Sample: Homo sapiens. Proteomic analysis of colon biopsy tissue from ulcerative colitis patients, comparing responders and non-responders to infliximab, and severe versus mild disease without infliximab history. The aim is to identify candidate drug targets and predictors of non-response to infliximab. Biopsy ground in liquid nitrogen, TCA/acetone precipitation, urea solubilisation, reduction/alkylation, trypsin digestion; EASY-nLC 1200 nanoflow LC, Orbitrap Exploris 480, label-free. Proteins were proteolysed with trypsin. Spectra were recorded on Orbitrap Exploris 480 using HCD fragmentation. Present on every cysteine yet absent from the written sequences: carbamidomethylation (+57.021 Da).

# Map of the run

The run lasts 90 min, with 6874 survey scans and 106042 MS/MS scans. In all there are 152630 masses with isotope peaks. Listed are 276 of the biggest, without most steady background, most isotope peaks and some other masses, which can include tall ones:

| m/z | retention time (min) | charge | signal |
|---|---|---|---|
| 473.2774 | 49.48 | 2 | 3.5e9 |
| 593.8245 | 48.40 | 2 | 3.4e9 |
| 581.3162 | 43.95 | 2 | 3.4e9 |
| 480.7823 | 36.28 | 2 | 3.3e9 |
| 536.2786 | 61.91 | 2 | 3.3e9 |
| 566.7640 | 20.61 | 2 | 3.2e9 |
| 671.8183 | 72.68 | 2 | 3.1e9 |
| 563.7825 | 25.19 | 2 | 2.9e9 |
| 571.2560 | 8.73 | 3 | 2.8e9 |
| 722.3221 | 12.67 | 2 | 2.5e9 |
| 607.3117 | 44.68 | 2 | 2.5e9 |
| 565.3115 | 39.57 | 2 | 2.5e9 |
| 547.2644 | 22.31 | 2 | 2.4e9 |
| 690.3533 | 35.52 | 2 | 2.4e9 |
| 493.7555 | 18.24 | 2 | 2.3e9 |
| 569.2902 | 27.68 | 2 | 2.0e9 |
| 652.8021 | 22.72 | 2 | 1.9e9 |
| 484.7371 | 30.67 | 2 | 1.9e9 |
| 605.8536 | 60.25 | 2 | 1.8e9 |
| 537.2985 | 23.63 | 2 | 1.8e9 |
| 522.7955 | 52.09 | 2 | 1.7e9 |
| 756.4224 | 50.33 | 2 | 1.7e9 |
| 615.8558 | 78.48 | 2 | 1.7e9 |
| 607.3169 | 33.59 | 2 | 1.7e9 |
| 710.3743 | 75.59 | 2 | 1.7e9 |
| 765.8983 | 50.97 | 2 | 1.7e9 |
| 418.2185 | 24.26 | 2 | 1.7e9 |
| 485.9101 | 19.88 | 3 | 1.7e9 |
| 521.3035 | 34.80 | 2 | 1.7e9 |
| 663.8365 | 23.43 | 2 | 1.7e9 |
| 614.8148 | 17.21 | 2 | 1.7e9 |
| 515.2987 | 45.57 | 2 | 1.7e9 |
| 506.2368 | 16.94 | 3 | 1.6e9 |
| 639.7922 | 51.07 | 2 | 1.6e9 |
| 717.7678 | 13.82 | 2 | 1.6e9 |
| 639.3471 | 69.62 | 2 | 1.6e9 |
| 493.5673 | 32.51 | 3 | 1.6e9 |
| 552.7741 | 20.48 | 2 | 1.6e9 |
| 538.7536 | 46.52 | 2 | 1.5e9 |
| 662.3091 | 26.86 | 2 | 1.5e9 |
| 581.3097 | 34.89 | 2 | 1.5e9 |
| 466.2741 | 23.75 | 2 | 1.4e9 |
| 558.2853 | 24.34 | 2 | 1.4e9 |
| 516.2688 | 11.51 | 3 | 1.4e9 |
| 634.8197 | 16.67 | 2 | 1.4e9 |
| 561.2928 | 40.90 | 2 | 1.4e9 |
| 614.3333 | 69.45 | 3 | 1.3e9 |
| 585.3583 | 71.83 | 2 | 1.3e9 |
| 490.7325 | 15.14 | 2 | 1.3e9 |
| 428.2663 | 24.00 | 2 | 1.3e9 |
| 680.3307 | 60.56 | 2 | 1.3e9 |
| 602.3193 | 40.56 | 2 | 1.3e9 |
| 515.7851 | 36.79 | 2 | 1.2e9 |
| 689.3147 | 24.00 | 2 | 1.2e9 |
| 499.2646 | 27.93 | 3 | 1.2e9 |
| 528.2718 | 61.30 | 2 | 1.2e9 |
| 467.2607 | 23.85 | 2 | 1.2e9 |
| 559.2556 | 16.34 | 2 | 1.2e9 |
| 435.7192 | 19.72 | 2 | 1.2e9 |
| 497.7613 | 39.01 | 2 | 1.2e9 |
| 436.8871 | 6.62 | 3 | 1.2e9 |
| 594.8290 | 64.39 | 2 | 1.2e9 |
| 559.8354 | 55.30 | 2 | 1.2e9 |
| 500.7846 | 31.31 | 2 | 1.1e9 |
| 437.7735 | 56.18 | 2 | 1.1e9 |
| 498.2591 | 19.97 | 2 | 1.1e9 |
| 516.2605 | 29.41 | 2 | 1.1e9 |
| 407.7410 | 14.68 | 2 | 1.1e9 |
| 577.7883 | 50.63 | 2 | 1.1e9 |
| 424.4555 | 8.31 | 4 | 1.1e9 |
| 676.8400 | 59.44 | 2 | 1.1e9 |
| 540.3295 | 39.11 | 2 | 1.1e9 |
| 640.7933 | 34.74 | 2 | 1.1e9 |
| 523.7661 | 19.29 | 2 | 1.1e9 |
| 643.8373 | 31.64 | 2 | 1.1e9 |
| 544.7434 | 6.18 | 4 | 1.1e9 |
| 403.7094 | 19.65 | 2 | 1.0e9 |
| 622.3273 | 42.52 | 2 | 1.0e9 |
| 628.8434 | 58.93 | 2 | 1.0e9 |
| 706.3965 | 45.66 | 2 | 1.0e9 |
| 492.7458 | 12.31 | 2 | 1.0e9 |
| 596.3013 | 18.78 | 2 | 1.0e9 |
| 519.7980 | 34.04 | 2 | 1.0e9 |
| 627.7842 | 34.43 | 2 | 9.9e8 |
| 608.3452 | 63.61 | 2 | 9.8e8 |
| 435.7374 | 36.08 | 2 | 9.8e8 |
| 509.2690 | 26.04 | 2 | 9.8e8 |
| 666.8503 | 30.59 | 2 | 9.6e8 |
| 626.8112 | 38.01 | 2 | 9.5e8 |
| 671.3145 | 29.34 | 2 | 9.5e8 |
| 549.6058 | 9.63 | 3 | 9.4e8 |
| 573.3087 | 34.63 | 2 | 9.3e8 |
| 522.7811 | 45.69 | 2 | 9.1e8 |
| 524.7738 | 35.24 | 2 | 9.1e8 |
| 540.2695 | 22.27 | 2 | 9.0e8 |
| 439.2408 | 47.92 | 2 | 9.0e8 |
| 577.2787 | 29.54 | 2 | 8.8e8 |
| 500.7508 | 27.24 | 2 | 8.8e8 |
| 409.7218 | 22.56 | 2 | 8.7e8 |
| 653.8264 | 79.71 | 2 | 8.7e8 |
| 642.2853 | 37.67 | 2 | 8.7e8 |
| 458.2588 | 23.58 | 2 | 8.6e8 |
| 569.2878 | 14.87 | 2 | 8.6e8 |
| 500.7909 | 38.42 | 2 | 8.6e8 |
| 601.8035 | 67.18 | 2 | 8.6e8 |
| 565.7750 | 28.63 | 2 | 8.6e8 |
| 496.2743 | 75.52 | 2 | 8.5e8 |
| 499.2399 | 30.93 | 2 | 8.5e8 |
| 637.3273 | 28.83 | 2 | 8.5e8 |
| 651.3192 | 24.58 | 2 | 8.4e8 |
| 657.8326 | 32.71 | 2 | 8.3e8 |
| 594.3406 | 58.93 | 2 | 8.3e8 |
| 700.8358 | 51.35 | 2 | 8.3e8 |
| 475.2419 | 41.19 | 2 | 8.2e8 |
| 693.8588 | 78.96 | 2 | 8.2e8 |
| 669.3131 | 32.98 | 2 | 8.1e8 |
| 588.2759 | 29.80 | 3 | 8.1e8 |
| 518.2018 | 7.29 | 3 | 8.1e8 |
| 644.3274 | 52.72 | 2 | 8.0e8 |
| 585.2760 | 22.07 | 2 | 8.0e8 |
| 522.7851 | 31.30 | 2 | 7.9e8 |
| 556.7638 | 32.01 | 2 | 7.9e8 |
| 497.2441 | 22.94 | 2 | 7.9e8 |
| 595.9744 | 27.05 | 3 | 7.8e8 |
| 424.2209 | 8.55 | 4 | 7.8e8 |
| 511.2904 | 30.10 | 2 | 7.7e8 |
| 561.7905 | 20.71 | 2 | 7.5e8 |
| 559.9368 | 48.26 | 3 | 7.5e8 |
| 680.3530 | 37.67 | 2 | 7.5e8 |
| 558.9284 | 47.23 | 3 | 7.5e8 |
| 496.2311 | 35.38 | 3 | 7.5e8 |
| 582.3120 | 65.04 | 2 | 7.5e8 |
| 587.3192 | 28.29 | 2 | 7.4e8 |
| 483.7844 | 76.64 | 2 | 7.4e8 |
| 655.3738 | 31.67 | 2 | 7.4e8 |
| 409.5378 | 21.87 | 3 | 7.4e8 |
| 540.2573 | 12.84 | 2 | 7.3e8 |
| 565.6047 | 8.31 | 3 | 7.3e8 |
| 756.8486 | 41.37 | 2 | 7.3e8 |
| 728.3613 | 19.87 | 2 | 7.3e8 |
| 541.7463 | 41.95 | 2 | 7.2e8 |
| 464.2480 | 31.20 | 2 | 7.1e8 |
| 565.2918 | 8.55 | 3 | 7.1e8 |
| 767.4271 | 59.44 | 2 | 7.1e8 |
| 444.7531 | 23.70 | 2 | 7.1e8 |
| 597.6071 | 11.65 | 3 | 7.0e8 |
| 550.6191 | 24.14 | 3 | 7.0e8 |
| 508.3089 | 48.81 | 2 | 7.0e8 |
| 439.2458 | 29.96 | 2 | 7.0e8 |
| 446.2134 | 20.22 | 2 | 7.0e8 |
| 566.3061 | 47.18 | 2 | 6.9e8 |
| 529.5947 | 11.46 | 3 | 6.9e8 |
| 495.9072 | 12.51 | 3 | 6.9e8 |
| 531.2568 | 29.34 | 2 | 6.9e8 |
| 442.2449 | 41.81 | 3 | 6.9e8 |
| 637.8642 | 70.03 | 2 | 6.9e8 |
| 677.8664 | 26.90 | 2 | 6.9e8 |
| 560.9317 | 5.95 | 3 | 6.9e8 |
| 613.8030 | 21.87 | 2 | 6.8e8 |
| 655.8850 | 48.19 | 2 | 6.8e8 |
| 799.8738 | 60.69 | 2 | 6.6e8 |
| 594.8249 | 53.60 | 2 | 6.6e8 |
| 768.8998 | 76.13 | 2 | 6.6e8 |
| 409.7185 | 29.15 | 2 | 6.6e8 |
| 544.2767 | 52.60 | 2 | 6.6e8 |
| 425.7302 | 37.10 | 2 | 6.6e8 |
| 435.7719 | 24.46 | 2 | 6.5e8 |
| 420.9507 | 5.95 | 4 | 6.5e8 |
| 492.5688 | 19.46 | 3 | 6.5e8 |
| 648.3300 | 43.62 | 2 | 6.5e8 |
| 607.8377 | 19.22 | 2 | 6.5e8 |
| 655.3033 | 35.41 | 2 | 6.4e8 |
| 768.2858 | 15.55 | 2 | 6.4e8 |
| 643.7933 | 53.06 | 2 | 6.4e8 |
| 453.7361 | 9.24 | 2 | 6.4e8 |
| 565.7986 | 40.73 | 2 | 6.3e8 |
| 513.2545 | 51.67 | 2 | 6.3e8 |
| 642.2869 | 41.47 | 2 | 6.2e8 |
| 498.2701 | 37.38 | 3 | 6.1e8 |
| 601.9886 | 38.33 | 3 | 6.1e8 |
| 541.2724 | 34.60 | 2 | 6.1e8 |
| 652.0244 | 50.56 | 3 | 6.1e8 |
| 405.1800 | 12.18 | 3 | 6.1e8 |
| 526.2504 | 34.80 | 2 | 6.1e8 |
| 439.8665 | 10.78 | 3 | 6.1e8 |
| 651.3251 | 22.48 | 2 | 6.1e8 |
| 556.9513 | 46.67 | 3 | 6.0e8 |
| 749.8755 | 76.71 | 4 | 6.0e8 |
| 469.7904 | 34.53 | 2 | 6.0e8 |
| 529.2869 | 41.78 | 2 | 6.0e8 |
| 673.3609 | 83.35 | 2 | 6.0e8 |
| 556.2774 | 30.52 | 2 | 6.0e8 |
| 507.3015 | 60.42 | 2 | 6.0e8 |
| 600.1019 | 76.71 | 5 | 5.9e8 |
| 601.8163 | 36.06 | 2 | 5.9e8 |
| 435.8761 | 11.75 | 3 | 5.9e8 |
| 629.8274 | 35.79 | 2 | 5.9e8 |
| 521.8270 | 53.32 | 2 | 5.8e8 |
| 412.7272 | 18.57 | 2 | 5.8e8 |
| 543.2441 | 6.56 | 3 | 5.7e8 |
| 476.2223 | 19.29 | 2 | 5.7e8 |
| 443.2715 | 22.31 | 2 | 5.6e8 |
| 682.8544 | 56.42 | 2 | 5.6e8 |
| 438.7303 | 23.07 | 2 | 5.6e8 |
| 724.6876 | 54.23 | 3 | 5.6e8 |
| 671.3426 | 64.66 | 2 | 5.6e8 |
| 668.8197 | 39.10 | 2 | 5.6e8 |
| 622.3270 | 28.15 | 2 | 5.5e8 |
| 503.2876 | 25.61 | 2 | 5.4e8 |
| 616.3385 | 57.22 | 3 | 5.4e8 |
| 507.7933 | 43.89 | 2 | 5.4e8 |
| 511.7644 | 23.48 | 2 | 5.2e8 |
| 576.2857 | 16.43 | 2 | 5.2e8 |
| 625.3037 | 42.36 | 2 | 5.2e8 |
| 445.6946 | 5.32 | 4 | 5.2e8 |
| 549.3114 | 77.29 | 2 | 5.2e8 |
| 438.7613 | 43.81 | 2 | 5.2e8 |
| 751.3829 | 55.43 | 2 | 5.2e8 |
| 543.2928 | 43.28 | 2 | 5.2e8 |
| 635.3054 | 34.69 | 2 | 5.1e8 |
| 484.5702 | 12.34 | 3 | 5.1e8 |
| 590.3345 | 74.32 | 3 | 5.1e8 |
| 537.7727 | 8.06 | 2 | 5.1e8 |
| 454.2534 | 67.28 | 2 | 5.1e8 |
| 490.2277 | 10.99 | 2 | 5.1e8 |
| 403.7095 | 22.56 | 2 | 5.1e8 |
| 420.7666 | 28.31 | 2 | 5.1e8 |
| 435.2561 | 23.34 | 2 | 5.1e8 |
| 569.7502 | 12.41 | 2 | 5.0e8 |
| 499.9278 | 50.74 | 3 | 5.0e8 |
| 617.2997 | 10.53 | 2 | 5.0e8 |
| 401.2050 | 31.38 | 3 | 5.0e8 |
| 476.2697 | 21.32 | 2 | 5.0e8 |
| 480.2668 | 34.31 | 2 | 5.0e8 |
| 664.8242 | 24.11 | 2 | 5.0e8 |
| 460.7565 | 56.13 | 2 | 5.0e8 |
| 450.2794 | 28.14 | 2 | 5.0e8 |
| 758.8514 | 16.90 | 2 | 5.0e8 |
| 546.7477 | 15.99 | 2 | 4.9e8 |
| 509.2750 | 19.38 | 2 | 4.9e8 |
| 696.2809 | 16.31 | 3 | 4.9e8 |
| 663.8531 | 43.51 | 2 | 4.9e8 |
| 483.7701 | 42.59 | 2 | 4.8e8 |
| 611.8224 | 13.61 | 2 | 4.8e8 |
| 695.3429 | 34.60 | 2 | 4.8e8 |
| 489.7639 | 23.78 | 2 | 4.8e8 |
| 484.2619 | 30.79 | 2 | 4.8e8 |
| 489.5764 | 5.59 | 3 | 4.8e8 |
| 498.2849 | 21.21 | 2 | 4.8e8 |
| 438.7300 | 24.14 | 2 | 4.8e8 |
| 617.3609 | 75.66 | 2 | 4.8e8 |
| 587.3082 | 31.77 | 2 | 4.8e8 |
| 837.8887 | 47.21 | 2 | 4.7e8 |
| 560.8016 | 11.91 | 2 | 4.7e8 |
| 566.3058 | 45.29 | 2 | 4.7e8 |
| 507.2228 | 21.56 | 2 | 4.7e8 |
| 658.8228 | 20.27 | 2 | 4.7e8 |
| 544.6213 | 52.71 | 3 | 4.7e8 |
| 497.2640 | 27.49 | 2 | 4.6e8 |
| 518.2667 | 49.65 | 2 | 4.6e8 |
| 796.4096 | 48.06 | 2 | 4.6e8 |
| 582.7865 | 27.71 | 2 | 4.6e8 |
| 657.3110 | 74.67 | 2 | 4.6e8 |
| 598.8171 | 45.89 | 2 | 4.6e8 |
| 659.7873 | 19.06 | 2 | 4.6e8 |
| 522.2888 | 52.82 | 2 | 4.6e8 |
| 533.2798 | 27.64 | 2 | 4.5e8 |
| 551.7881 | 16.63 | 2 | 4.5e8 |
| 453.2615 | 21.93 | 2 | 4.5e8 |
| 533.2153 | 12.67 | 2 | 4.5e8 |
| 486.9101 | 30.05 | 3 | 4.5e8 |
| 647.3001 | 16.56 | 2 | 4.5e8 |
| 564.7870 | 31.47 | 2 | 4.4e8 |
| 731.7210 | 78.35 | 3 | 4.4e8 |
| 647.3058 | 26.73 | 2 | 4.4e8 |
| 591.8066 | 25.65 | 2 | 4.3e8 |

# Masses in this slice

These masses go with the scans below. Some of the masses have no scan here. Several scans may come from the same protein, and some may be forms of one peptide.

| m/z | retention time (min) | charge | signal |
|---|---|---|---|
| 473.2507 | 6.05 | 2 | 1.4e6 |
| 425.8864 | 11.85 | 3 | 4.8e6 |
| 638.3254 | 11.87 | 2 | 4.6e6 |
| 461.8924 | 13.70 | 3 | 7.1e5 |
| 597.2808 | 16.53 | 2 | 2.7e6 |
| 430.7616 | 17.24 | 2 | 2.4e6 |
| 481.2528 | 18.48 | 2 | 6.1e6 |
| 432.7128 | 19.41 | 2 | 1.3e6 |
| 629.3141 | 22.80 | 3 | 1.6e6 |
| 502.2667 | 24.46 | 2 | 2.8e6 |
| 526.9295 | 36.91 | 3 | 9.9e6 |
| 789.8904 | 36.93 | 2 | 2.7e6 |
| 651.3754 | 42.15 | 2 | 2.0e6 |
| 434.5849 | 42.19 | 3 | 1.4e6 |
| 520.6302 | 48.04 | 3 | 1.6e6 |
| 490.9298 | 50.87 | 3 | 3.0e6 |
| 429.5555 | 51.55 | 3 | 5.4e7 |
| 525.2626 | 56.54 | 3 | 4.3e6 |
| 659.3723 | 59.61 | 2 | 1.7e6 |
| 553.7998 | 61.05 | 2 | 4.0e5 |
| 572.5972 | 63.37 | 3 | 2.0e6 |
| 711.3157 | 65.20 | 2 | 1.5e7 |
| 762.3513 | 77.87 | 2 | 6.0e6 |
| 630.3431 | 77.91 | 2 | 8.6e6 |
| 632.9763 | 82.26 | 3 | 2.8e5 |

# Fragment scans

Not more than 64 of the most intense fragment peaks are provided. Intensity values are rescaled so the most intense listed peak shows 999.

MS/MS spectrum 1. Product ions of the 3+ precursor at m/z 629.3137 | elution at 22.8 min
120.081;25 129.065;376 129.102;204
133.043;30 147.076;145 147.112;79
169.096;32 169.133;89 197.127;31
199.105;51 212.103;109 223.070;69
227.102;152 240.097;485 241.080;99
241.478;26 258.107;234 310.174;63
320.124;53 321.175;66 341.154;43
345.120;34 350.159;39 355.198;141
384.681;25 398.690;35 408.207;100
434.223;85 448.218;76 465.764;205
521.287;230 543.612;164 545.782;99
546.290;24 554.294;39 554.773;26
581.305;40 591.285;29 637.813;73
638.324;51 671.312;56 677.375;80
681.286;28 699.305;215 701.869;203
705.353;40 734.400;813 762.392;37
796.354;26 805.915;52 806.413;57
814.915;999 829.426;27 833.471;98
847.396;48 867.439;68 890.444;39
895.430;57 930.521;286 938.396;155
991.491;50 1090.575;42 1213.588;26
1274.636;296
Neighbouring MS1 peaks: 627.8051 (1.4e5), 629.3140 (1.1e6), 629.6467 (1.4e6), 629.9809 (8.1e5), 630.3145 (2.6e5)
Peak annotations: 129.102 (y1-H2O+); 133.043 (immonium C(cam)); 147.112 (y1+); 169.133 (int PV-CO); 197.127 (int PV); 199.105 (int PE-CO); 227.102 (int PE); 240.097 (b2-H2O+); 241.080 (b2-NH3+); 258.107 (b2+); 321.175 (y3+); 345.120 (int PSC); 355.198 (int PEK); 398.690 (b7++); 408.207 (y4+); 465.764 (y10++); 521.287 (y5+); 543.612 (y16+++); 545.782 (y11++); 637.813 (y13++); 677.375 (y7+); 699.305 (int PEKPSC); 701.869 (y14++); 734.400 (y8+); 805.915 (y16-H2O++); 806.413 (y16-H2O++ isotope); 814.915 (y16++); 833.471 (y9+); 930.521 (y10+); 938.396 (b8-H2O+); 1274.636 (y13+)
Interpretation: EQPEKPSCPVGGVLSSSK 99%
Protein: G protein-regulated inducer of neurite outgrowth 3 (GPRIN3, Q6ZVF9)

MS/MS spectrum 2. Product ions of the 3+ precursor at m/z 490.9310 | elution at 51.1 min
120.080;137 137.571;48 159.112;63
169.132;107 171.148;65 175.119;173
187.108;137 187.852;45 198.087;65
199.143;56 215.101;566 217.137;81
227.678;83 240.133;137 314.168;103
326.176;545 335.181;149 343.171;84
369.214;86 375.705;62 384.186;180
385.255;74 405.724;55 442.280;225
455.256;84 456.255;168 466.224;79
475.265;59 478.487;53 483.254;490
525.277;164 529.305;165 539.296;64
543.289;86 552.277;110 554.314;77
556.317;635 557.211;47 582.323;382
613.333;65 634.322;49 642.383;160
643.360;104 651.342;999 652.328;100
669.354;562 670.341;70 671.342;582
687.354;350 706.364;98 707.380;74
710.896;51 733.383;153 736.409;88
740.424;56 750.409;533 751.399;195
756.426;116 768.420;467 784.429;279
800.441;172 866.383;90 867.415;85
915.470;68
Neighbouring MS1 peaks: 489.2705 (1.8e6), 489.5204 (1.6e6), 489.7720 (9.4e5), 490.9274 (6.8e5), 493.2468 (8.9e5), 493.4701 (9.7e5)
Peak annotations: 175.119 (y1+); 343.171 (b3+); 385.255 (y3+); 442.280 (y4+); 456.255 (b4+); 525.277 (b5-H2O+); 539.296 (y5-NH3+); 543.289 (b5+); 556.317 (y5+); 671.342 (b6+); 687.354 (y6+); 784.429 (b7+); 800.441 (y7+); 915.470 (b8+)
Interpretation: RDALSQLMNGPIR 99%
Protein: Retinoid-inducible serine carboxypeptidase (SCPEP1, Q9HB40)

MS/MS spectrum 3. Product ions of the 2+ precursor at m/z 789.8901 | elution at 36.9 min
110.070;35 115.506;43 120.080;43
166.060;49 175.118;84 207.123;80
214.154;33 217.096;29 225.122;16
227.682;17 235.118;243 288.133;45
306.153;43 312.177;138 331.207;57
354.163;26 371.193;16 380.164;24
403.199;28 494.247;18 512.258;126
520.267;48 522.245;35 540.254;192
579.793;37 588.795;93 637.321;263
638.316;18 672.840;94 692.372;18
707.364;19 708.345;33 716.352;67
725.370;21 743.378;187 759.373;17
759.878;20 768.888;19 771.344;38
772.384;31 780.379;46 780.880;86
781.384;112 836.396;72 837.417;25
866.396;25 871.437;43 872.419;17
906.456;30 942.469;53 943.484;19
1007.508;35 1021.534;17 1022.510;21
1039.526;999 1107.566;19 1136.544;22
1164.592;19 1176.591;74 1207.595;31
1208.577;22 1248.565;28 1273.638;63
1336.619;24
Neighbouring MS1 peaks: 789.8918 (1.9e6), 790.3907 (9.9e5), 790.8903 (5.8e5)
Peak annotations: 110.070 (immonium H); 120.080 (immonium F); 175.118 (y1+); 207.123 (int PH-CO); 217.096 (b2-H2O+); 235.118 (int PH); 288.133 (b3-H2O+); 306.153 (int APH); 331.207 (y3+); 403.199 (b4+); 512.258 (a5+); 520.267 (y9++); 522.245 (b5-H2O+); 540.254 (b5+); 579.793 (y10-H2O++); 588.795 (y10++); 637.321 (y11++); 672.840 (y12++); 708.345 (b7+); 716.352 (y13++); 725.370 (y6-H2O+); 743.378 (y6+); 780.880 (precursor-H2O++); 781.384 (precursor-NH3++); 836.396 (b8+); 871.437 (y7+); 942.469 (y8+); 1022.510 (y9-NH3+); 1039.526 (y9+); 1176.591 (y10+); 1248.565 (b11+); 1273.638 (y11+)
Interpretation: FSAPHPAQPWEGVR 99%
Protein: Carboxylesterase 3 (CES3, Q6UWW8)

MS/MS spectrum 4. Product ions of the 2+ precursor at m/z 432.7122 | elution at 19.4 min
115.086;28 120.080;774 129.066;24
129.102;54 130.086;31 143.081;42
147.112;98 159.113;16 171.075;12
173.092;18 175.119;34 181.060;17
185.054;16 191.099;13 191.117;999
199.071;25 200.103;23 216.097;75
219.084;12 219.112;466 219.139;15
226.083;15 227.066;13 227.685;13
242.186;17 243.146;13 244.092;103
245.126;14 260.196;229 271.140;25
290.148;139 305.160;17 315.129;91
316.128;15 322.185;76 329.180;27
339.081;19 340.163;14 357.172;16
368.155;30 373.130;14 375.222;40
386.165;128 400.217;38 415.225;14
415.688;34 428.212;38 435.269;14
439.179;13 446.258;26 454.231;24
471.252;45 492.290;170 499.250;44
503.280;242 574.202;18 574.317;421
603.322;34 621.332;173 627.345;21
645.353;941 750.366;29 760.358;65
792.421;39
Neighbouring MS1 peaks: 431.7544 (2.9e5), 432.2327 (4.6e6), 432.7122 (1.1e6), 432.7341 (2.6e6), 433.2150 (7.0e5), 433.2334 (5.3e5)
Peak annotations: 120.080 (immonium F); 175.119 (y1+); 216.097 (a2+); 226.083 (b2-H2O+); 227.066 (b2-NH3+); 244.092 (b2+); 305.160 (y2-NH3+); 322.185 (y2+); 373.130 (b3+); 435.269 (y3+); 492.290 (y4+); 603.322 (y5-H2O+); 621.332 (y5+); 750.366 (y6+)
Interpretation: NEEGIFR 99%
Protein: Rho GTPase-activating protein 25 (ARHGAP25, P42331)
Likely also present: AFAAGADIK (2+), giving 147.112 (y1+); 219.112 (b2+); 260.196 (y2+); 290.148 (b3+); 375.222 (y3+); 446.258 (y4+); 503.280 (y5+); 574.317 (y6+); 645.353 (y7+); 792.421 (y8+)

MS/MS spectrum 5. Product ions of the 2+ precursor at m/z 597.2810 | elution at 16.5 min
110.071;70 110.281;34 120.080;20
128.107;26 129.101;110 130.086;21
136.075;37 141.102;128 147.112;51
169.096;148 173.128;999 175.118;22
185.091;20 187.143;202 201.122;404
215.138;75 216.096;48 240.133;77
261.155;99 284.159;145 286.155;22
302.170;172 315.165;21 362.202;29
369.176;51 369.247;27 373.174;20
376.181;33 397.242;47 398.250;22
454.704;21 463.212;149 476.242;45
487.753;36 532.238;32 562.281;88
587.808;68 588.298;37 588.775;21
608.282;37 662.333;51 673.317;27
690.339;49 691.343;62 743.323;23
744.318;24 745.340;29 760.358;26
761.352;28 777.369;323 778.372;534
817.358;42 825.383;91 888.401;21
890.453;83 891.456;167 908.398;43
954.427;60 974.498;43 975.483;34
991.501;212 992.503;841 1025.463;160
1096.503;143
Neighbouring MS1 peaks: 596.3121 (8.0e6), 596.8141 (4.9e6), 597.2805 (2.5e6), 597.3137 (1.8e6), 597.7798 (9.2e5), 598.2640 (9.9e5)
Peak annotations: 129.101 (y1-H2O+); 130.086 (y1-NH3+); 136.075 (immonium Y); 141.102 (a2+); 147.112 (y1+); 169.096 (b2+); 240.133 (b3+); 362.202 (y3+); 369.176 (b4+); 476.242 (y4+); 532.238 (b5+); 825.383 (y6+); 954.427 (y7+); 1025.463 (y8+); 1096.503 (y9+)
Interpretation: PAAEYWNSQK 99%
Protein: HLA class II histocompatibility antigen, DP beta 1 chain (HLA-DPB1, P04440)

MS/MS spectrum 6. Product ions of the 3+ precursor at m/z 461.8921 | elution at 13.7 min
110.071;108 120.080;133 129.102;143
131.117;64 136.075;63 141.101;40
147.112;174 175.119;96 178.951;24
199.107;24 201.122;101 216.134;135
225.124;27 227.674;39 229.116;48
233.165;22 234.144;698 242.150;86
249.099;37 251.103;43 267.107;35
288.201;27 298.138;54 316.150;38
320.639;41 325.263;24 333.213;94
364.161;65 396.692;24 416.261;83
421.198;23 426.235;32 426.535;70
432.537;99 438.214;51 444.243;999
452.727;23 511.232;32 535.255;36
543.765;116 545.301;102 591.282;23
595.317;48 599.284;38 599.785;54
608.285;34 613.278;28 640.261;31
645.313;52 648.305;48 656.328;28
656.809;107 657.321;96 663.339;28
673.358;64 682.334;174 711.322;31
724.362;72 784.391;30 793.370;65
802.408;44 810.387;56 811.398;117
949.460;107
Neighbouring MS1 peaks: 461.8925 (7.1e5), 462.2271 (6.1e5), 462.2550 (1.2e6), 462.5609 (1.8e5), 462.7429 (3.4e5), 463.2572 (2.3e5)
Peak annotations: 110.071 (immonium H); 120.080 (immonium F); 141.101 (a2+); 175.119 (y1+); 288.201 (y2+); 298.138 (b3+); 364.161 (int PEH); 416.261 (y3+); 438.214 (y10+++); 535.255 (y8-NH3++); 543.765 (y8++); 545.301 (y4+); 599.284 (y9-H2O++); 599.785 (y9-NH3++); 608.285 (y9++); 648.305 (y10-NH3++); 656.328 (y5-NH3+); 656.809 (y10++); 673.358 (y5+); 711.322 (b6+); 784.391 (y6-H2O+); 802.408 (y6+); 949.460 (y7+)
Interpretation: APEHFEQEQLR 99%
Protein: G protein-regulated inducer of neurite outgrowth 3 (GPRIN3, Q6ZVF9)

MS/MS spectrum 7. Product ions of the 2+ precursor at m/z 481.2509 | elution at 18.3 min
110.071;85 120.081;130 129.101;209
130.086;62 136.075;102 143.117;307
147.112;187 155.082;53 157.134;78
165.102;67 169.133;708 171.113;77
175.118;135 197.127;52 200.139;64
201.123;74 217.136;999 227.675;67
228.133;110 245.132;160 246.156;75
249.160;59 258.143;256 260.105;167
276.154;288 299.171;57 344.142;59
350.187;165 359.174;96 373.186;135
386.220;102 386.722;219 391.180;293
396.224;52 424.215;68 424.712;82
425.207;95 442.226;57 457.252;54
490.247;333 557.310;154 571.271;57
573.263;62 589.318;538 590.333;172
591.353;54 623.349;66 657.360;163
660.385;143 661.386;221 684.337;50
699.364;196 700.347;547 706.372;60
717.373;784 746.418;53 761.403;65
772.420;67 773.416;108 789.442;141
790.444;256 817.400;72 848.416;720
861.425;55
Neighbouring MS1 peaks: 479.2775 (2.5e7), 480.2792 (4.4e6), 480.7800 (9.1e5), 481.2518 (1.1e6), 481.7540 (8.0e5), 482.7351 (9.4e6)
Peak annotations: 129.101 (y1-H2O+); 130.086 (y1-NH3+); 147.112 (y1+); 200.139 (int QV-CO); 217.136 (a2+); 228.133 (int QV); 245.132 (b2+); 258.143 (y2-H2O+); 260.105 (int MQ); 276.154 (y2+); 344.142 (int VDE); 350.187 (y6-H2O++); 359.174 (int MQV); 373.186 (b3+); 391.180 (y3+); 424.712 (y7++); 442.226 (int QVVD); 490.247 (y4+); 589.318 (y5+); 699.364 (y6-H2O+); 700.347 (y6-NH3+); 717.373 (y6+); 848.416 (y7+)
Interpretation: IMQVVDEK 99%
Protein: Acid ceramidase (ASAH1, Q13510)

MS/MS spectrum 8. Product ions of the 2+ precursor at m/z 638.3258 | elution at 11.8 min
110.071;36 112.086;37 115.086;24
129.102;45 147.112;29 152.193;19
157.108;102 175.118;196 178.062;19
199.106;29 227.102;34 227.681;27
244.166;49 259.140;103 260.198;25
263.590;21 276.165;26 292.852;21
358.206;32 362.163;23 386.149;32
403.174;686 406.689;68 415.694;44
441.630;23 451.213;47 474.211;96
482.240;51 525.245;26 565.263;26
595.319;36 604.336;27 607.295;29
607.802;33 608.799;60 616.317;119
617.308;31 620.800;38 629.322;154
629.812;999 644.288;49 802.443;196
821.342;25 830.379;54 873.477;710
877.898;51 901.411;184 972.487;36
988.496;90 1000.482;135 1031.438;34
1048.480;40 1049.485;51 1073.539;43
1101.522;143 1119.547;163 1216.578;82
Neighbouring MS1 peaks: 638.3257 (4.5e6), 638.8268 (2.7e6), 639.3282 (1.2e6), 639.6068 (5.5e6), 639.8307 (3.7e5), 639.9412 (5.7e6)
Peak annotations: 112.086 (immonium R-NH3); 157.108 (y1-H2O+); 175.118 (y1+); 199.106 (int PT); 259.140 (y2-NH3+); 276.165 (y2+); 358.206 (y3-NH3+); 386.149 (b3-NH3+); 403.174 (b3+); 406.689 (b8-H2O++); 415.694 (b8++); 451.213 (b9++); 474.211 (b4+); 604.336 (y6+); 629.322 (precursor-H2O++); 629.812 (precursor-NH3++); 802.443 (y8+); 830.379 (b8+); 873.477 (y9+); 901.411 (b9+); 972.487 (a10+); 988.496 (y10+); 1000.482 (b10+); 1073.539 (a11+); 1101.522 (b11+); 1119.547 (y11+)
Interpretation: RMDAPTSAAVTR 99%
Protein: Aldo-keto reductase family 7 member A3 (AKR7A3, O95154) (or a close relative)

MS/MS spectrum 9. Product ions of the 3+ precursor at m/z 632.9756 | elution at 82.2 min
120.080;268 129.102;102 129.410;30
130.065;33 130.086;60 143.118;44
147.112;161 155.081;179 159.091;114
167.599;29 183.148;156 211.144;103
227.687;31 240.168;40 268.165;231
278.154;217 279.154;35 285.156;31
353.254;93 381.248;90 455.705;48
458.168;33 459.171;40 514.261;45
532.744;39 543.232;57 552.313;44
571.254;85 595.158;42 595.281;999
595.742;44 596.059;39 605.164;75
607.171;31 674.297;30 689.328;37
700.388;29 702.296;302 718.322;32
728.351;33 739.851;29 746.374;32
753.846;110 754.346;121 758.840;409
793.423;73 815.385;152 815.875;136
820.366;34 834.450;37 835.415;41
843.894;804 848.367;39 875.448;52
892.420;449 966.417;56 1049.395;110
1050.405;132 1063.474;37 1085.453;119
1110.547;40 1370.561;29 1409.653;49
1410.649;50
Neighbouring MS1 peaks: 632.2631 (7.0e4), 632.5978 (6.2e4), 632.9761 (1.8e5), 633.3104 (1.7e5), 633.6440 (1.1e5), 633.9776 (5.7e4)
Peak annotations: 120.080 (immonium F); 129.102 (y1-H2O+); 130.086 (y1-NH3+); 147.112 (y1+); 155.081 (int PG); 183.148 (a2+); 211.144 (b2+); 240.168 (a3+); 268.165 (b3+); 278.154 (y2+); 285.156 (int LGN); 353.254 (a4+); 381.248 (b4+); 543.232 (y9++); 552.313 (int PGLLGN); 595.281 (y16+++); 702.296 (y12++); 758.840 (y13++); 815.385 (y14++); 843.894 (y15++); 892.420 (y16++); 1085.453 (y9+)
Interpretation: LPGLLGNFPGPFEEEMK with a sodium ion in place of a proton (+21.982 Da); the site is not settled 90%
Protein: Acid ceramidase (ASAH1, Q13510)

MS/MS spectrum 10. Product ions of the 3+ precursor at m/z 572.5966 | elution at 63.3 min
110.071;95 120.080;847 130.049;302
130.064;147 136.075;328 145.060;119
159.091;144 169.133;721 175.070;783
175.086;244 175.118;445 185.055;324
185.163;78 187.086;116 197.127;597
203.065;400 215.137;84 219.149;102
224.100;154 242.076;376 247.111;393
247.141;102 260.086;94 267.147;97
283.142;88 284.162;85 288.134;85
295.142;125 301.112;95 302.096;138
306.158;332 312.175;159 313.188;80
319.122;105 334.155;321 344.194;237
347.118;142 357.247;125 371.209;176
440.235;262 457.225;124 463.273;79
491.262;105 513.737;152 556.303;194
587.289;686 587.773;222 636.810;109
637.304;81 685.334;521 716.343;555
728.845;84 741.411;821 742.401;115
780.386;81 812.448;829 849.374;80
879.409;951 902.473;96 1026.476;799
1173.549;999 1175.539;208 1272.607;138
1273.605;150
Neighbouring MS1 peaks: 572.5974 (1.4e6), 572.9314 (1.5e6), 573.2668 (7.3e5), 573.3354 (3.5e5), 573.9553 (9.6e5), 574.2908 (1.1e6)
Peak annotations: 110.071 (immonium H); 120.080 (immonium F); 136.075 (immonium Y); 145.060 (int SG); 169.133 (int PV-CO); 175.070 (a2+); 175.118 (y1+); 185.055 (b2-H2O+); 197.127 (int PV); 203.065 (b2+); 219.149 (int VF-CO); 242.076 (b3-H2O+); 247.141 (int VF); 260.086 (b3+); 267.147 (int FF-CO); 295.142 (int FF); 312.175 (y2+); 319.122 (a4+); 344.194 (int PVF); 347.118 (b4+); 440.235 (y3+); 491.262 (int PVFF); 513.737 (y7++); 636.810 (y9++); 685.334 (y10++); 716.343 (y5+); 728.845 (y11++); 879.409 (y6+); 1026.476 (y7+); 1173.549 (y8+); 1272.607 (y9+); 1273.605 (y9+ isotope)
Interpretation: DSGSPVFFYEFQHR 99%
Protein: Carboxylesterase 3 (CES3, Q6UWW8)

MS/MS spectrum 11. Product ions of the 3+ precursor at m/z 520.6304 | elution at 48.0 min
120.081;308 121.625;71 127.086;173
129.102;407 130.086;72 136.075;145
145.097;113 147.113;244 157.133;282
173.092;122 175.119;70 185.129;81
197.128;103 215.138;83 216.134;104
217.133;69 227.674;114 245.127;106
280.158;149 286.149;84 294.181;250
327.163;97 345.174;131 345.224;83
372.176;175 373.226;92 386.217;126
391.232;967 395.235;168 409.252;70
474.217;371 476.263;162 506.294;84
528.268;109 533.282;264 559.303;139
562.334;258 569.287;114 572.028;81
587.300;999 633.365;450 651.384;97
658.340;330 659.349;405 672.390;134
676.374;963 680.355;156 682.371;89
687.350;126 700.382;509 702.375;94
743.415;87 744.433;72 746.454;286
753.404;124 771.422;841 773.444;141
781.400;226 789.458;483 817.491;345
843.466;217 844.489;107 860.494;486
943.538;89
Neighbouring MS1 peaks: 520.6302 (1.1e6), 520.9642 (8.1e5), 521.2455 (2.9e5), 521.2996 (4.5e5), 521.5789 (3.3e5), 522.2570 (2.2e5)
Peak annotations: 120.081 (immonium F); 129.102 (y1-H2O+); 130.086 (y1-NH3+); 147.113 (y1+); 157.133 (int LA-CO); 173.092 (b3++); 185.129 (int LA); 216.134 (b2+); 217.133 (int PF-CO); 245.127 (int PF); 286.149 (int NK[Carbamyl]); 294.181 (y2+); 327.163 (b3-H2O+); 345.174 (b3+); 372.176 (int EEI); 386.217 (b7++); 391.232 (y3+); 395.235 (y6++); 474.217 (b4+); 559.303 (a5+); 562.334 (y4+); 569.287 (b5-H2O+); 587.300 (b5+); 659.349 (y5-NH3+); 672.390 (a6+); 676.374 (y5+); 682.371 (b6-H2O+); 700.382 (b6+); 753.404 (b7-H2O+); 771.422 (b7+); 789.458 (y6+); 843.466 (y7-NH3+); 860.494 (y7+)
Interpretation: SKEEILAINK[Carbamyl]PFK 90%
Protein: Cocaine esterase (CES2, O00748)

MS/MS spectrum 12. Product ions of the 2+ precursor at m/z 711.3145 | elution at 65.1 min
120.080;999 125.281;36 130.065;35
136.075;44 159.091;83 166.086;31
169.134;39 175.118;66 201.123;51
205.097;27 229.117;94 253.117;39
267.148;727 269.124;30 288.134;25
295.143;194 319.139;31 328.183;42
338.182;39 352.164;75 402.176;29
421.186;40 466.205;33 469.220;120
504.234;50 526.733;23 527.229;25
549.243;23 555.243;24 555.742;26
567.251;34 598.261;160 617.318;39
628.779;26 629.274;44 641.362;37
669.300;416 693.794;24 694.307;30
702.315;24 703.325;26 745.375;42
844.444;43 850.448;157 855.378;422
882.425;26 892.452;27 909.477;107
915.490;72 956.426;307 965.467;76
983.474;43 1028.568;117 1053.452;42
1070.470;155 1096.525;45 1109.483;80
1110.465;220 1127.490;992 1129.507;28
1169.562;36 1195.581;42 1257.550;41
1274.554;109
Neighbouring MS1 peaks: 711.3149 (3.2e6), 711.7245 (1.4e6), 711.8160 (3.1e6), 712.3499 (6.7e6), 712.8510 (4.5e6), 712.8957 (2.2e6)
Peak annotations: 120.080 (immonium F); 136.075 (immonium Y); 159.091 (immonium W); 175.118 (y1+); 205.097 (int FG); 267.148 (a2+); 288.134 (int TW); 295.143 (b2+); 319.139 (int FGN); 338.182 (y2+); 352.164 (b3+); 402.176 (int NTW); 466.205 (b4+); 469.220 (y3+); 526.733 (y8-H2O++); 527.229 (y8-NH3++); 549.243 (b5-H2O+); 555.243 (y9-H2O++); 555.742 (y9-H2O++ isotope); 567.251 (b5+); 598.261 (y4+); 628.779 (y10-H2O++); 629.274 (y10-NH3++); 669.300 (y5+); 702.315 (precursor-H2O++); 855.378 (y6+); 956.426 (y7+); 1070.470 (y8+); 1109.483 (y9-H2O+); 1110.465 (y9-NH3+); 1127.490 (y9+); 1274.554 (y10+)
Interpretation: FFGNTWAEMYR 99%
Protein: Aldo-keto reductase family 7 member A3 (AKR7A3, O95154)
Likely also present: LGGLTQAPGNPVLAVQINQDK (3+), giving 641.362 (b7+); 844.444 (y7+); 909.477 (b10+); 915.490 (y8+); 1028.568 (y9+)

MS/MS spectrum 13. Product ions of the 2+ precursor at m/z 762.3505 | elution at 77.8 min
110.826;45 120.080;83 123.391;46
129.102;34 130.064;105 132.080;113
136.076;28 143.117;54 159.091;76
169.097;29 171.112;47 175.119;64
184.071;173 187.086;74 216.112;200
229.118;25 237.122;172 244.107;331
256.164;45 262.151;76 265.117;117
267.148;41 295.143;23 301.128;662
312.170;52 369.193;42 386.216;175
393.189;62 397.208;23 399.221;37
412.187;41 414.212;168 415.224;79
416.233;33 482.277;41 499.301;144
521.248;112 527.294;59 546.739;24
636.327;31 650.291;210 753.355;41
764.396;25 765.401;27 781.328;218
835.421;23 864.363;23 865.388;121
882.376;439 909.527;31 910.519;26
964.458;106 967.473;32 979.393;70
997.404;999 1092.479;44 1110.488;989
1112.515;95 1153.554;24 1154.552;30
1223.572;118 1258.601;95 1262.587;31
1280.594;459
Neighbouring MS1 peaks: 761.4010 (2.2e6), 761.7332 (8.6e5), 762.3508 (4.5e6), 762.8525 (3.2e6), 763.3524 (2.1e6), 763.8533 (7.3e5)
Peak annotations: 143.117 (int GL-CO); 159.091 (immonium W); 171.112 (int GL); 175.119 (y1+); 216.112 (a2+); 229.118 (int LD); 244.107 (b2+); 262.151 (y2+); 301.128 (b3+); 386.216 (a4+); 393.189 (y3+); 399.221 (int GLLD); 414.212 (b4+); 499.301 (a5+); 521.248 (y4+); 527.294 (b5+); 546.739 (y9-H2O++); 650.291 (y5+); 781.328 (y6+); 864.363 (y7-H2O+); 882.376 (y7+); 979.393 (y8-H2O+); 997.404 (y8+); 1092.479 (y9-H2O+); 1110.488 (y9+); 1223.572 (y10+); 1262.587 (y11-H2O+); 1280.594 (y11+)
Interpretation: GWGLLDTMEQMSR 99%
Protein: Carboxylesterase 3 (CES3, Q6UWW8)

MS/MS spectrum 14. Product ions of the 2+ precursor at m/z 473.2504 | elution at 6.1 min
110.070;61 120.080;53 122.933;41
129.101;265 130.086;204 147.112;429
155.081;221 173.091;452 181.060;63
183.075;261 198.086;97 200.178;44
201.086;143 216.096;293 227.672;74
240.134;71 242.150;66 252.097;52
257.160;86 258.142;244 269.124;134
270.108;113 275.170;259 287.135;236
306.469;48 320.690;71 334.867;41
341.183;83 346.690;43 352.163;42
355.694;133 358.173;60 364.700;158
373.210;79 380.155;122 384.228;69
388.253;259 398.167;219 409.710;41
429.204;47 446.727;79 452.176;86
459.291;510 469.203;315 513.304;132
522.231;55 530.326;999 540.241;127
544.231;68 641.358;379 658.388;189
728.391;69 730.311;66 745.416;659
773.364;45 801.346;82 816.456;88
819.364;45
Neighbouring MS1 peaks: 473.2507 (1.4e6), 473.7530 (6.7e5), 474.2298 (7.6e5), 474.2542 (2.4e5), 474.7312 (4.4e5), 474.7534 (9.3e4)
Peak annotations: 129.101 (y1-H2O+); 130.086 (y1-NH3+); 147.112 (y1+); 173.091 (a2+); 183.075 (b2-H2O+); 198.086 (int SQ-H2O); 201.086 (b2+); 216.096 (int SQ); 242.150 (int LQ); 257.160 (y2-H2O+); 258.142 (y2-NH3+); 269.124 (int ASQ-H2O); 270.108 (b3-H2O+); 275.170 (y2+); 287.135 (int ASQ); 364.700 (y7-NH3++); 373.210 (y7++); 388.253 (y3+); 398.167 (b4-H2O+); 459.291 (y4+); 469.203 (b5-H2O+); 513.304 (y5-NH3+); 530.326 (y5+); 540.241 (b6-H2O+); 641.358 (y6-NH3+); 658.388 (y6+); 728.391 (y7-NH3+); 745.416 (y7+); 816.456 (y8+)
Interpretation: EASQAALQK 99%
Protein: Cocaine esterase (CES2, O00748)

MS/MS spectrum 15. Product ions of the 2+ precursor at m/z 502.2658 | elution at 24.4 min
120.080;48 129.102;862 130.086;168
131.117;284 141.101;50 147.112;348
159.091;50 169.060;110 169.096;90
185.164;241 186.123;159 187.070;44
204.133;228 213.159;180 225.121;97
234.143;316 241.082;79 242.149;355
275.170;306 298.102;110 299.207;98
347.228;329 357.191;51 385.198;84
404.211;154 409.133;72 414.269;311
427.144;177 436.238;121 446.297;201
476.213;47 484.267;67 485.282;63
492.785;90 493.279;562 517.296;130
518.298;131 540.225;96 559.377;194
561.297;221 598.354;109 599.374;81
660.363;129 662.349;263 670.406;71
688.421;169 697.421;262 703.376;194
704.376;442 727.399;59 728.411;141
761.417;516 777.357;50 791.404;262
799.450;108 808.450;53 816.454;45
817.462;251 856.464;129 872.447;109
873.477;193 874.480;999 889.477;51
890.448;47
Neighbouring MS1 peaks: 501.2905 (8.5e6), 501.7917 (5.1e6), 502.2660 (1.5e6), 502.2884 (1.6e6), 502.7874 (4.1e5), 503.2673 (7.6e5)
Peak annotations: 129.102 (y1-H2O+); 130.086 (y1-NH3+); 147.112 (y1+); 169.060 (b2-H2O+); 187.070 (b2+); 234.143 (y2+); 298.102 (b3-H2O+); 347.228 (y3+); 427.144 (b4-H2O+); 446.297 (y4+); 540.225 (b5-H2O+); 559.377 (y5+); 670.406 (y6-H2O+); 688.421 (y6+); 799.450 (y7-H2O+); 817.462 (y7+); 856.464 (y8-H2O+); 874.480 (y8+)
Interpretation: EGEELVLSK 99%
Protein: Carboxylesterase 3 (CES3, Q6UWW8)
Likely also present: LQVTM[Oxidation]PGIK (2+), giving 242.149 (b2+); 414.269 (y4+); 662.349 (y6+); 761.417 (y7+); 889.477 (y8+)

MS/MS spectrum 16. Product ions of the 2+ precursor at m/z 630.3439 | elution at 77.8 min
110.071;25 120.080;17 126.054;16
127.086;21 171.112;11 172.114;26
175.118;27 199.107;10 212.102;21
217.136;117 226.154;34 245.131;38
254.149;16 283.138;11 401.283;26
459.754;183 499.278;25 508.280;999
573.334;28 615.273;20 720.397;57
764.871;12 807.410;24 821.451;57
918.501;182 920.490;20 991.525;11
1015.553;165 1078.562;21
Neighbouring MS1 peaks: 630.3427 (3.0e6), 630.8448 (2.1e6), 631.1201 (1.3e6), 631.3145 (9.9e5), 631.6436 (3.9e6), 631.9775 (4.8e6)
Peak annotations: 120.080 (immonium F); 171.112 (int PT-CO); 175.118 (y1+); 199.107 (int PT); 217.136 (a2+); 245.131 (b2+); 401.283 (y3+); 459.754 (y8++); 508.280 (y9++); 573.334 (y5+); 615.273 (int PPTFGD); 720.397 (y6+); 821.451 (y7+); 918.501 (y8+); 1015.553 (y9+)
Interpretation: MLPPTFGDLLR 99%
Protein: Cocaine esterase (CES2, O00748)

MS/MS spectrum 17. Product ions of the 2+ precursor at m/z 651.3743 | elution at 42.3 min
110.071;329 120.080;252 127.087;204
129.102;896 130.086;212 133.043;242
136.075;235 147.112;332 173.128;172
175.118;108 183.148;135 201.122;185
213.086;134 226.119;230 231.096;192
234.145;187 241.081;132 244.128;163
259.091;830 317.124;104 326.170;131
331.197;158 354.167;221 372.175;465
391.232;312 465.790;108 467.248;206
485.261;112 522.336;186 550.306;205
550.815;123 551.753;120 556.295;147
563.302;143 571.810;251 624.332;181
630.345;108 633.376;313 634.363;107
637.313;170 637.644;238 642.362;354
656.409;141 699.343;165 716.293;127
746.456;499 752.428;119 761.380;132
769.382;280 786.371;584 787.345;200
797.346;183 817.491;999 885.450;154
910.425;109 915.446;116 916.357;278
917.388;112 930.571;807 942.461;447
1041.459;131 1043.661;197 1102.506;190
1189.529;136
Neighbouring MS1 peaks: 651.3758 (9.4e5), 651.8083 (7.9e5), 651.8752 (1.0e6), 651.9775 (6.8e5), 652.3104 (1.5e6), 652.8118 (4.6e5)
Peak annotations: 120.080 (immonium F); 129.102 (y1-H2O+); 130.086 (y1-NH3+); 147.112 (y1+); 231.096 (a2+); 241.081 (b2-H2O+); 259.091 (b2+); 354.167 (b3-H2O+); 372.175 (b3+); 391.232 (y3+); 465.790 (y8++); 467.248 (b4-H2O+); 485.261 (b4+); 522.336 (y9++); 556.295 (b5+); 633.376 (y5+); 642.362 (precursor-H2O++); 746.456 (y6+); 817.491 (y7+); 930.571 (y8+); 1043.661 (y9+)
Interpretation: EEILAINKPFK 99%
Protein: Cocaine esterase (CES2, O00748)

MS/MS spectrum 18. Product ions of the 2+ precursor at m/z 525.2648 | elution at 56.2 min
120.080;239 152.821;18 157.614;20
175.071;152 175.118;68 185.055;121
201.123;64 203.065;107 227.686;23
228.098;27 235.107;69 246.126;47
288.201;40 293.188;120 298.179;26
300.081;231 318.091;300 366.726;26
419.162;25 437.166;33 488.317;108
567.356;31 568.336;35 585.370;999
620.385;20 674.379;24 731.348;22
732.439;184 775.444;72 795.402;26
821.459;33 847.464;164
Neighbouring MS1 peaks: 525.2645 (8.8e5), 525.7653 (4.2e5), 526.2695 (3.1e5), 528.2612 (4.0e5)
Peak annotations: 120.080 (immonium F); 175.071 (a2+); 175.118 (y1+); 185.055 (b2-H2O+); 201.123 (int SI); 203.065 (b2+); 288.201 (y2+); 293.188 (y5++); 300.081 (b3-H2O+); 318.091 (b3+); 366.726 (y6++); 488.317 (y4+); 567.356 (y5-H2O+); 585.370 (y5+); 732.439 (y6+); 847.464 (y7+)
Interpretation: DSDFPSILR 99%
Protein: Transient receptor potential cation channel subfamily M member 4 (TRPM4, Q8TD43)

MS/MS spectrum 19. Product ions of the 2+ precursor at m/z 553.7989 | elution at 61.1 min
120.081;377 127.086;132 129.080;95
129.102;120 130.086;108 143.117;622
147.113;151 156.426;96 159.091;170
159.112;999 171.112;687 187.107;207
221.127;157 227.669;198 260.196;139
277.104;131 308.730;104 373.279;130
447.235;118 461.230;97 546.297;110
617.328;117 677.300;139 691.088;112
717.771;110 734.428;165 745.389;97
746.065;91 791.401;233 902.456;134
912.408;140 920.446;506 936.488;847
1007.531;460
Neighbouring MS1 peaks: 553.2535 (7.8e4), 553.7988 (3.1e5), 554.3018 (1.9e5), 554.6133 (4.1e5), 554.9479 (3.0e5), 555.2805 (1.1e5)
Peak annotations: 129.102 (y1-H2O+); 130.086 (y1-NH3+); 143.117 (a2+); 147.113 (y1+); 171.112 (b2+); 260.196 (y2+); 373.279 (y3+); 734.428 (y6+); 936.488 (y8+); 1007.531 (y9+)
Interpretation: VASDMMVLLK 99%
Protein: Retinoid-inducible serine carboxypeptidase (SCPEP1, Q9HB40)

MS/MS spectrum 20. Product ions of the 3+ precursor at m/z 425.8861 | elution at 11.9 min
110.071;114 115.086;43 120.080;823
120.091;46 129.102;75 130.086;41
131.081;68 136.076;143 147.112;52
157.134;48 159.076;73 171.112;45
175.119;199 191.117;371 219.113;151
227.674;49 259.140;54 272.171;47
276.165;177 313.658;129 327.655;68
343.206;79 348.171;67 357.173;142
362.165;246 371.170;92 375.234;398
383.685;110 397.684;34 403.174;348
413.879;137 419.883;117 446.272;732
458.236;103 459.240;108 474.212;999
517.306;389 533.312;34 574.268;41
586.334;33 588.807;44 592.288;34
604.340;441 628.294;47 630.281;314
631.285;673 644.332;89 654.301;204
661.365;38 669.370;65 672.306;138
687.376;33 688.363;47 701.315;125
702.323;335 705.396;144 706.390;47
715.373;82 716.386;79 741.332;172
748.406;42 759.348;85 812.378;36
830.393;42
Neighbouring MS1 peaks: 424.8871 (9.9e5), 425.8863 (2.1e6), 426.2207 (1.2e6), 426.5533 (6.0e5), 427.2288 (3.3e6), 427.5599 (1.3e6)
Same neutral mass as scan 8, in a different charge state and at about the same time. Shared peaks include scan 8's b3+, b4+, b8+, y1+, y2+ and y6+.
Peak annotations: 131.081 (int SA-CO); 159.076 (int SA); 171.112 (int AV); 175.119 (y1+); 259.140 (y2-NH3+); 276.165 (y2+); 327.655 (b6-H2O++); 357.173 (int APTS); 371.170 (b7-H2O++); 375.234 (y3+); 403.174 (b3+); 419.883 (precursor-H2O+++); 446.272 (y4+); 474.212 (b4+); 517.306 (y5+); 586.334 (y6-H2O+); 604.340 (y6+); 654.301 (b6-H2O+); 672.306 (b6+); 687.376 (y7-H2O+); 688.363 (y7-NH3+); 705.396 (y7+); 741.332 (b7-H2O+); 759.348 (b7+); 812.378 (b8-H2O+); 830.393 (b8+)
Interpretation: RMDAPTSAAVTR 99%
Protein: Aldo-keto reductase family 7 member A3 (AKR7A3, O95154) (or a close relative)

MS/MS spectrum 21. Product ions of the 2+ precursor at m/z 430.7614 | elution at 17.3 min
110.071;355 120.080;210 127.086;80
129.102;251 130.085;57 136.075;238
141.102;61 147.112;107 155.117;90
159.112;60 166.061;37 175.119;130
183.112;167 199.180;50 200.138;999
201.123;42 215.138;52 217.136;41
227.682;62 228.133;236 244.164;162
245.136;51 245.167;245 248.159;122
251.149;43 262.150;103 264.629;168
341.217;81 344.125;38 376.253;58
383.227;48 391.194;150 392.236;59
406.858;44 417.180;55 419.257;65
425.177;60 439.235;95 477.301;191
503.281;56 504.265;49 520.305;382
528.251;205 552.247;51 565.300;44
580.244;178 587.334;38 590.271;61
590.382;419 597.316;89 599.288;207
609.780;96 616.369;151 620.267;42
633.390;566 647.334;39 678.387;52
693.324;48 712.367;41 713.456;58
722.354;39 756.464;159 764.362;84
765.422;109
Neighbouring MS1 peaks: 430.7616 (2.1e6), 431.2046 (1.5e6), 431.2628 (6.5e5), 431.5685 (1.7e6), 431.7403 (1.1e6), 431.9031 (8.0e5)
Peak annotations: 129.102 (y1-H2O+); 130.085 (y1-NH3+); 147.112 (y1+); 200.138 (a2+); 228.133 (b2+); 248.159 (y2+); 341.217 (b3+); 419.257 (y3+); 503.281 (y4-NH3+); 520.305 (y4+); 616.369 (y5-NH3+); 633.390 (y5+)
Interpretation: NLLTK[Carbamyl]TK 90%
Protein: Acid ceramidase (ASAH1, Q13510)

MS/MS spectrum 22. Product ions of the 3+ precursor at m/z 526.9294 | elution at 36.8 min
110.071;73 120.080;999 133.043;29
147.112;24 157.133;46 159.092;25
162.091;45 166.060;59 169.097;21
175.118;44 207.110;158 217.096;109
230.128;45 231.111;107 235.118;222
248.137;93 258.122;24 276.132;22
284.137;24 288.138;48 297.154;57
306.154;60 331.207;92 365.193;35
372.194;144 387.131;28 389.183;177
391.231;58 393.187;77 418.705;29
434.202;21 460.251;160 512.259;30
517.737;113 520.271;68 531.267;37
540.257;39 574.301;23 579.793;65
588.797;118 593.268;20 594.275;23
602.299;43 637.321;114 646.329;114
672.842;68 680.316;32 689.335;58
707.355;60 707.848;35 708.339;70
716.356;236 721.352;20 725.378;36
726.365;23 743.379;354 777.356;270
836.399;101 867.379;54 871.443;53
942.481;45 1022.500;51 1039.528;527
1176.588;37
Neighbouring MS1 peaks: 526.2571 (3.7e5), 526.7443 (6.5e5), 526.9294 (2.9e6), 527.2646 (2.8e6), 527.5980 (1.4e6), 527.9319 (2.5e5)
The same neutral mass as scan 3, in a different charge state and at about the same time. Shared peaks include that scan's y7+, y8+, y9+, y9++, y10+, y10++, y12++ and y13++.
Peak annotations: 110.071 (immonium H); 120.080 (immonium F); 159.092 (immonium W); 169.097 (int AP); 175.118 (y1+); 207.110 (a2+); 217.096 (b2-H2O+); 235.118 (int PH); 284.137 (int PW); 288.138 (b3-H2O+); 297.154 (int PAQ); 306.154 (int APH); 331.207 (y3+); 372.194 (y6++); 393.187 (int SAPH); 418.705 (b8++); 460.251 (y4+); 512.259 (a5+); 520.271 (y9++); 531.267 (int PHPAQ); 540.257 (b5+); 579.793 (y10-H2O++); 588.797 (y10++); 646.329 (y5+); 672.842 (y12++); 707.355 (y13-H2O++); 707.848 (y13-NH3++); 708.339 (b7+); 716.356 (y13++); 725.378 (y6-H2O+); 743.379 (y6+); 836.399 (b8+); 871.443 (y7+); 942.481 (y8+); 1022.500 (y9-NH3+); 1039.528 (y9+); 1176.588 (y10+)
Interpretation: FSAPHPAQPWEGVR 99%
Protein: Carboxylesterase 3 (CES3, Q6UWW8)

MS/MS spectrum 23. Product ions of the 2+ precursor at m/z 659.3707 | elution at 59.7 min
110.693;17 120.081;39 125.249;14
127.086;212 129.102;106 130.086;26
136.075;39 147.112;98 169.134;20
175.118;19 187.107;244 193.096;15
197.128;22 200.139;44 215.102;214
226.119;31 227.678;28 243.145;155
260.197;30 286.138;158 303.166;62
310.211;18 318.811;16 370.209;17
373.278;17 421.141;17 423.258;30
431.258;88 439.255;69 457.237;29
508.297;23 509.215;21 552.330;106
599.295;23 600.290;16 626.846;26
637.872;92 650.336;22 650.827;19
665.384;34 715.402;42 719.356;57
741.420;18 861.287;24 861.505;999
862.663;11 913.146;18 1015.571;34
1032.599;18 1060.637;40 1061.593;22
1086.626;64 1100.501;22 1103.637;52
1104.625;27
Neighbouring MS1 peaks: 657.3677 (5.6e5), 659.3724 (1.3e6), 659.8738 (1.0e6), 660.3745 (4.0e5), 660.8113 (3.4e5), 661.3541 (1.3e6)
Peak annotations: 129.102 (y1-H2O+); 130.086 (y1-NH3+); 136.075 (immonium Y); 147.112 (y1+); 169.134 (int PV-CO); 187.107 (a2+); 197.128 (int PV); 215.102 (b2+); 243.145 (int AK[Carbamyl]); 286.138 (b3+); 310.211 (int PVI); 423.258 (y3+); 431.258 (y7++); 439.255 (int PVIE); 457.237 (b4+); 508.297 (y8-NH3++); 665.384 (y5+); 715.402 (int PVIELY); 861.505 (y7+); 1015.571 (y8-NH3+); 1032.599 (y8+); 1103.637 (y9+)
Interpretation: DVAK[Carbamyl]PVIELYK 90%
Protein: Adenylate kinase 4, mitochondrial (AK4, P27144)

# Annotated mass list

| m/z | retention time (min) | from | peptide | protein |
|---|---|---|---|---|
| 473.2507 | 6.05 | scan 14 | EASQAALQK | CES2 |
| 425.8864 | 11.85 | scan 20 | RMDAPTSAAVTR | AKR7A3 (or a close relative) |
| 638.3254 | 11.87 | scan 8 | RMDAPTSAAVTR | AKR7A3 (or a close relative) |
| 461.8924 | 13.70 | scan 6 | APEHFEQEQLR | GPRIN3 |
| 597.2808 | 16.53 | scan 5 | PAAEYWNSQK | HLA-DPB1 |
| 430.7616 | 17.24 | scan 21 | NLLTK[Carbamyl]TK | ASAH1 |
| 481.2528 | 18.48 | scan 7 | IMQVVDEK | ASAH1 |
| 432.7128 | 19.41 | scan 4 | NEEGIFR | ARHGAP25 |
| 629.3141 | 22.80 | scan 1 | EQPEKPSCPVGGVLSSSK | GPRIN3 |
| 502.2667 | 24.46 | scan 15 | EGEELVLSK | CES3 |
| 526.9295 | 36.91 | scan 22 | FSAPHPAQPWEGVR | CES3 |
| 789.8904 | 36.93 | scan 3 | FSAPHPAQPWEGVR | CES3 |
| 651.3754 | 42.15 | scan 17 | EEILAINKPFK | CES2 |
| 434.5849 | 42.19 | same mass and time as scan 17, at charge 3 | EEILAINKPFK | CES2 |
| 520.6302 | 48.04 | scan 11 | SKEEILAINK[Carbamyl]PFK | CES2 |
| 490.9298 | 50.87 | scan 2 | RDALSQLMNGPIR | SCPEP1 |
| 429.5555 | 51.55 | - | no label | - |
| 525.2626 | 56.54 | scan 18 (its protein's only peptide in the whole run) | DSDFPSILR | TRPM4 (rests on one peptide) |
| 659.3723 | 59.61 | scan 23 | DVAK[Carbamyl]PVIELYK | AK4 |
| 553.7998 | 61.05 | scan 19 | VASDMMVLLK | SCPEP1 |
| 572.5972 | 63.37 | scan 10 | DSGSPVFFYEFQHR | CES3 |
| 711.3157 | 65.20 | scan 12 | FFGNTWAEMYR | AKR7A3 |
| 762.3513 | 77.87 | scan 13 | GWGLLDTMEQMSR | CES3 |
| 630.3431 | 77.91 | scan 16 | MLPPTFGDLLR | CES2 |
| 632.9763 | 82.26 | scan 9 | LPGLLGNFPGPFEEEMK plus a sodium ion in place of a proton (+21.982 Da), site not determined | ASAH1 |

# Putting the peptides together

- Scans 1 and 6: 2 peptides of G protein-regulated inducer of neurite outgrowth 3 (GPRIN3, Q6ZVF9). These scans cover residues 165-182 and 349-359 of its 776 residues.
- Scans 2 and 19: 2 peptides of Retinoid-inducible serine carboxypeptidase (SCPEP1, Q9HB40). These scans cover residues 138-147 and 306-318 of its 452 residues.
- Scans 3, 10, 13, 15 and 22: 4 peptides of Carboxylesterase 3 (CES3, Q6UWW8). These scans cover residues 75-88, 297-305, 355-367 and 431-444 of its 571 residues.
- Scans 7, 9 and 21: 3 peptides of Acid ceramidase (ASAH1, Q13510). These scans cover residues 93-117 and 268-274 of its 395 residues.
- Scans 8, 12 and 20: 2 peptides of Aldo-keto reductase family 7 member A3 (AKR7A3, O95154). These scans cover residues 22-33 and 223-233 of its 331 residues. 1 of the peptides could also come from a close relative.
- Scans 11, 14, 16 and 17: 4 peptides of Cocaine esterase (CES2, O00748). These scans cover residues 296-308, 366-374 and 380-390 of its 559 residues.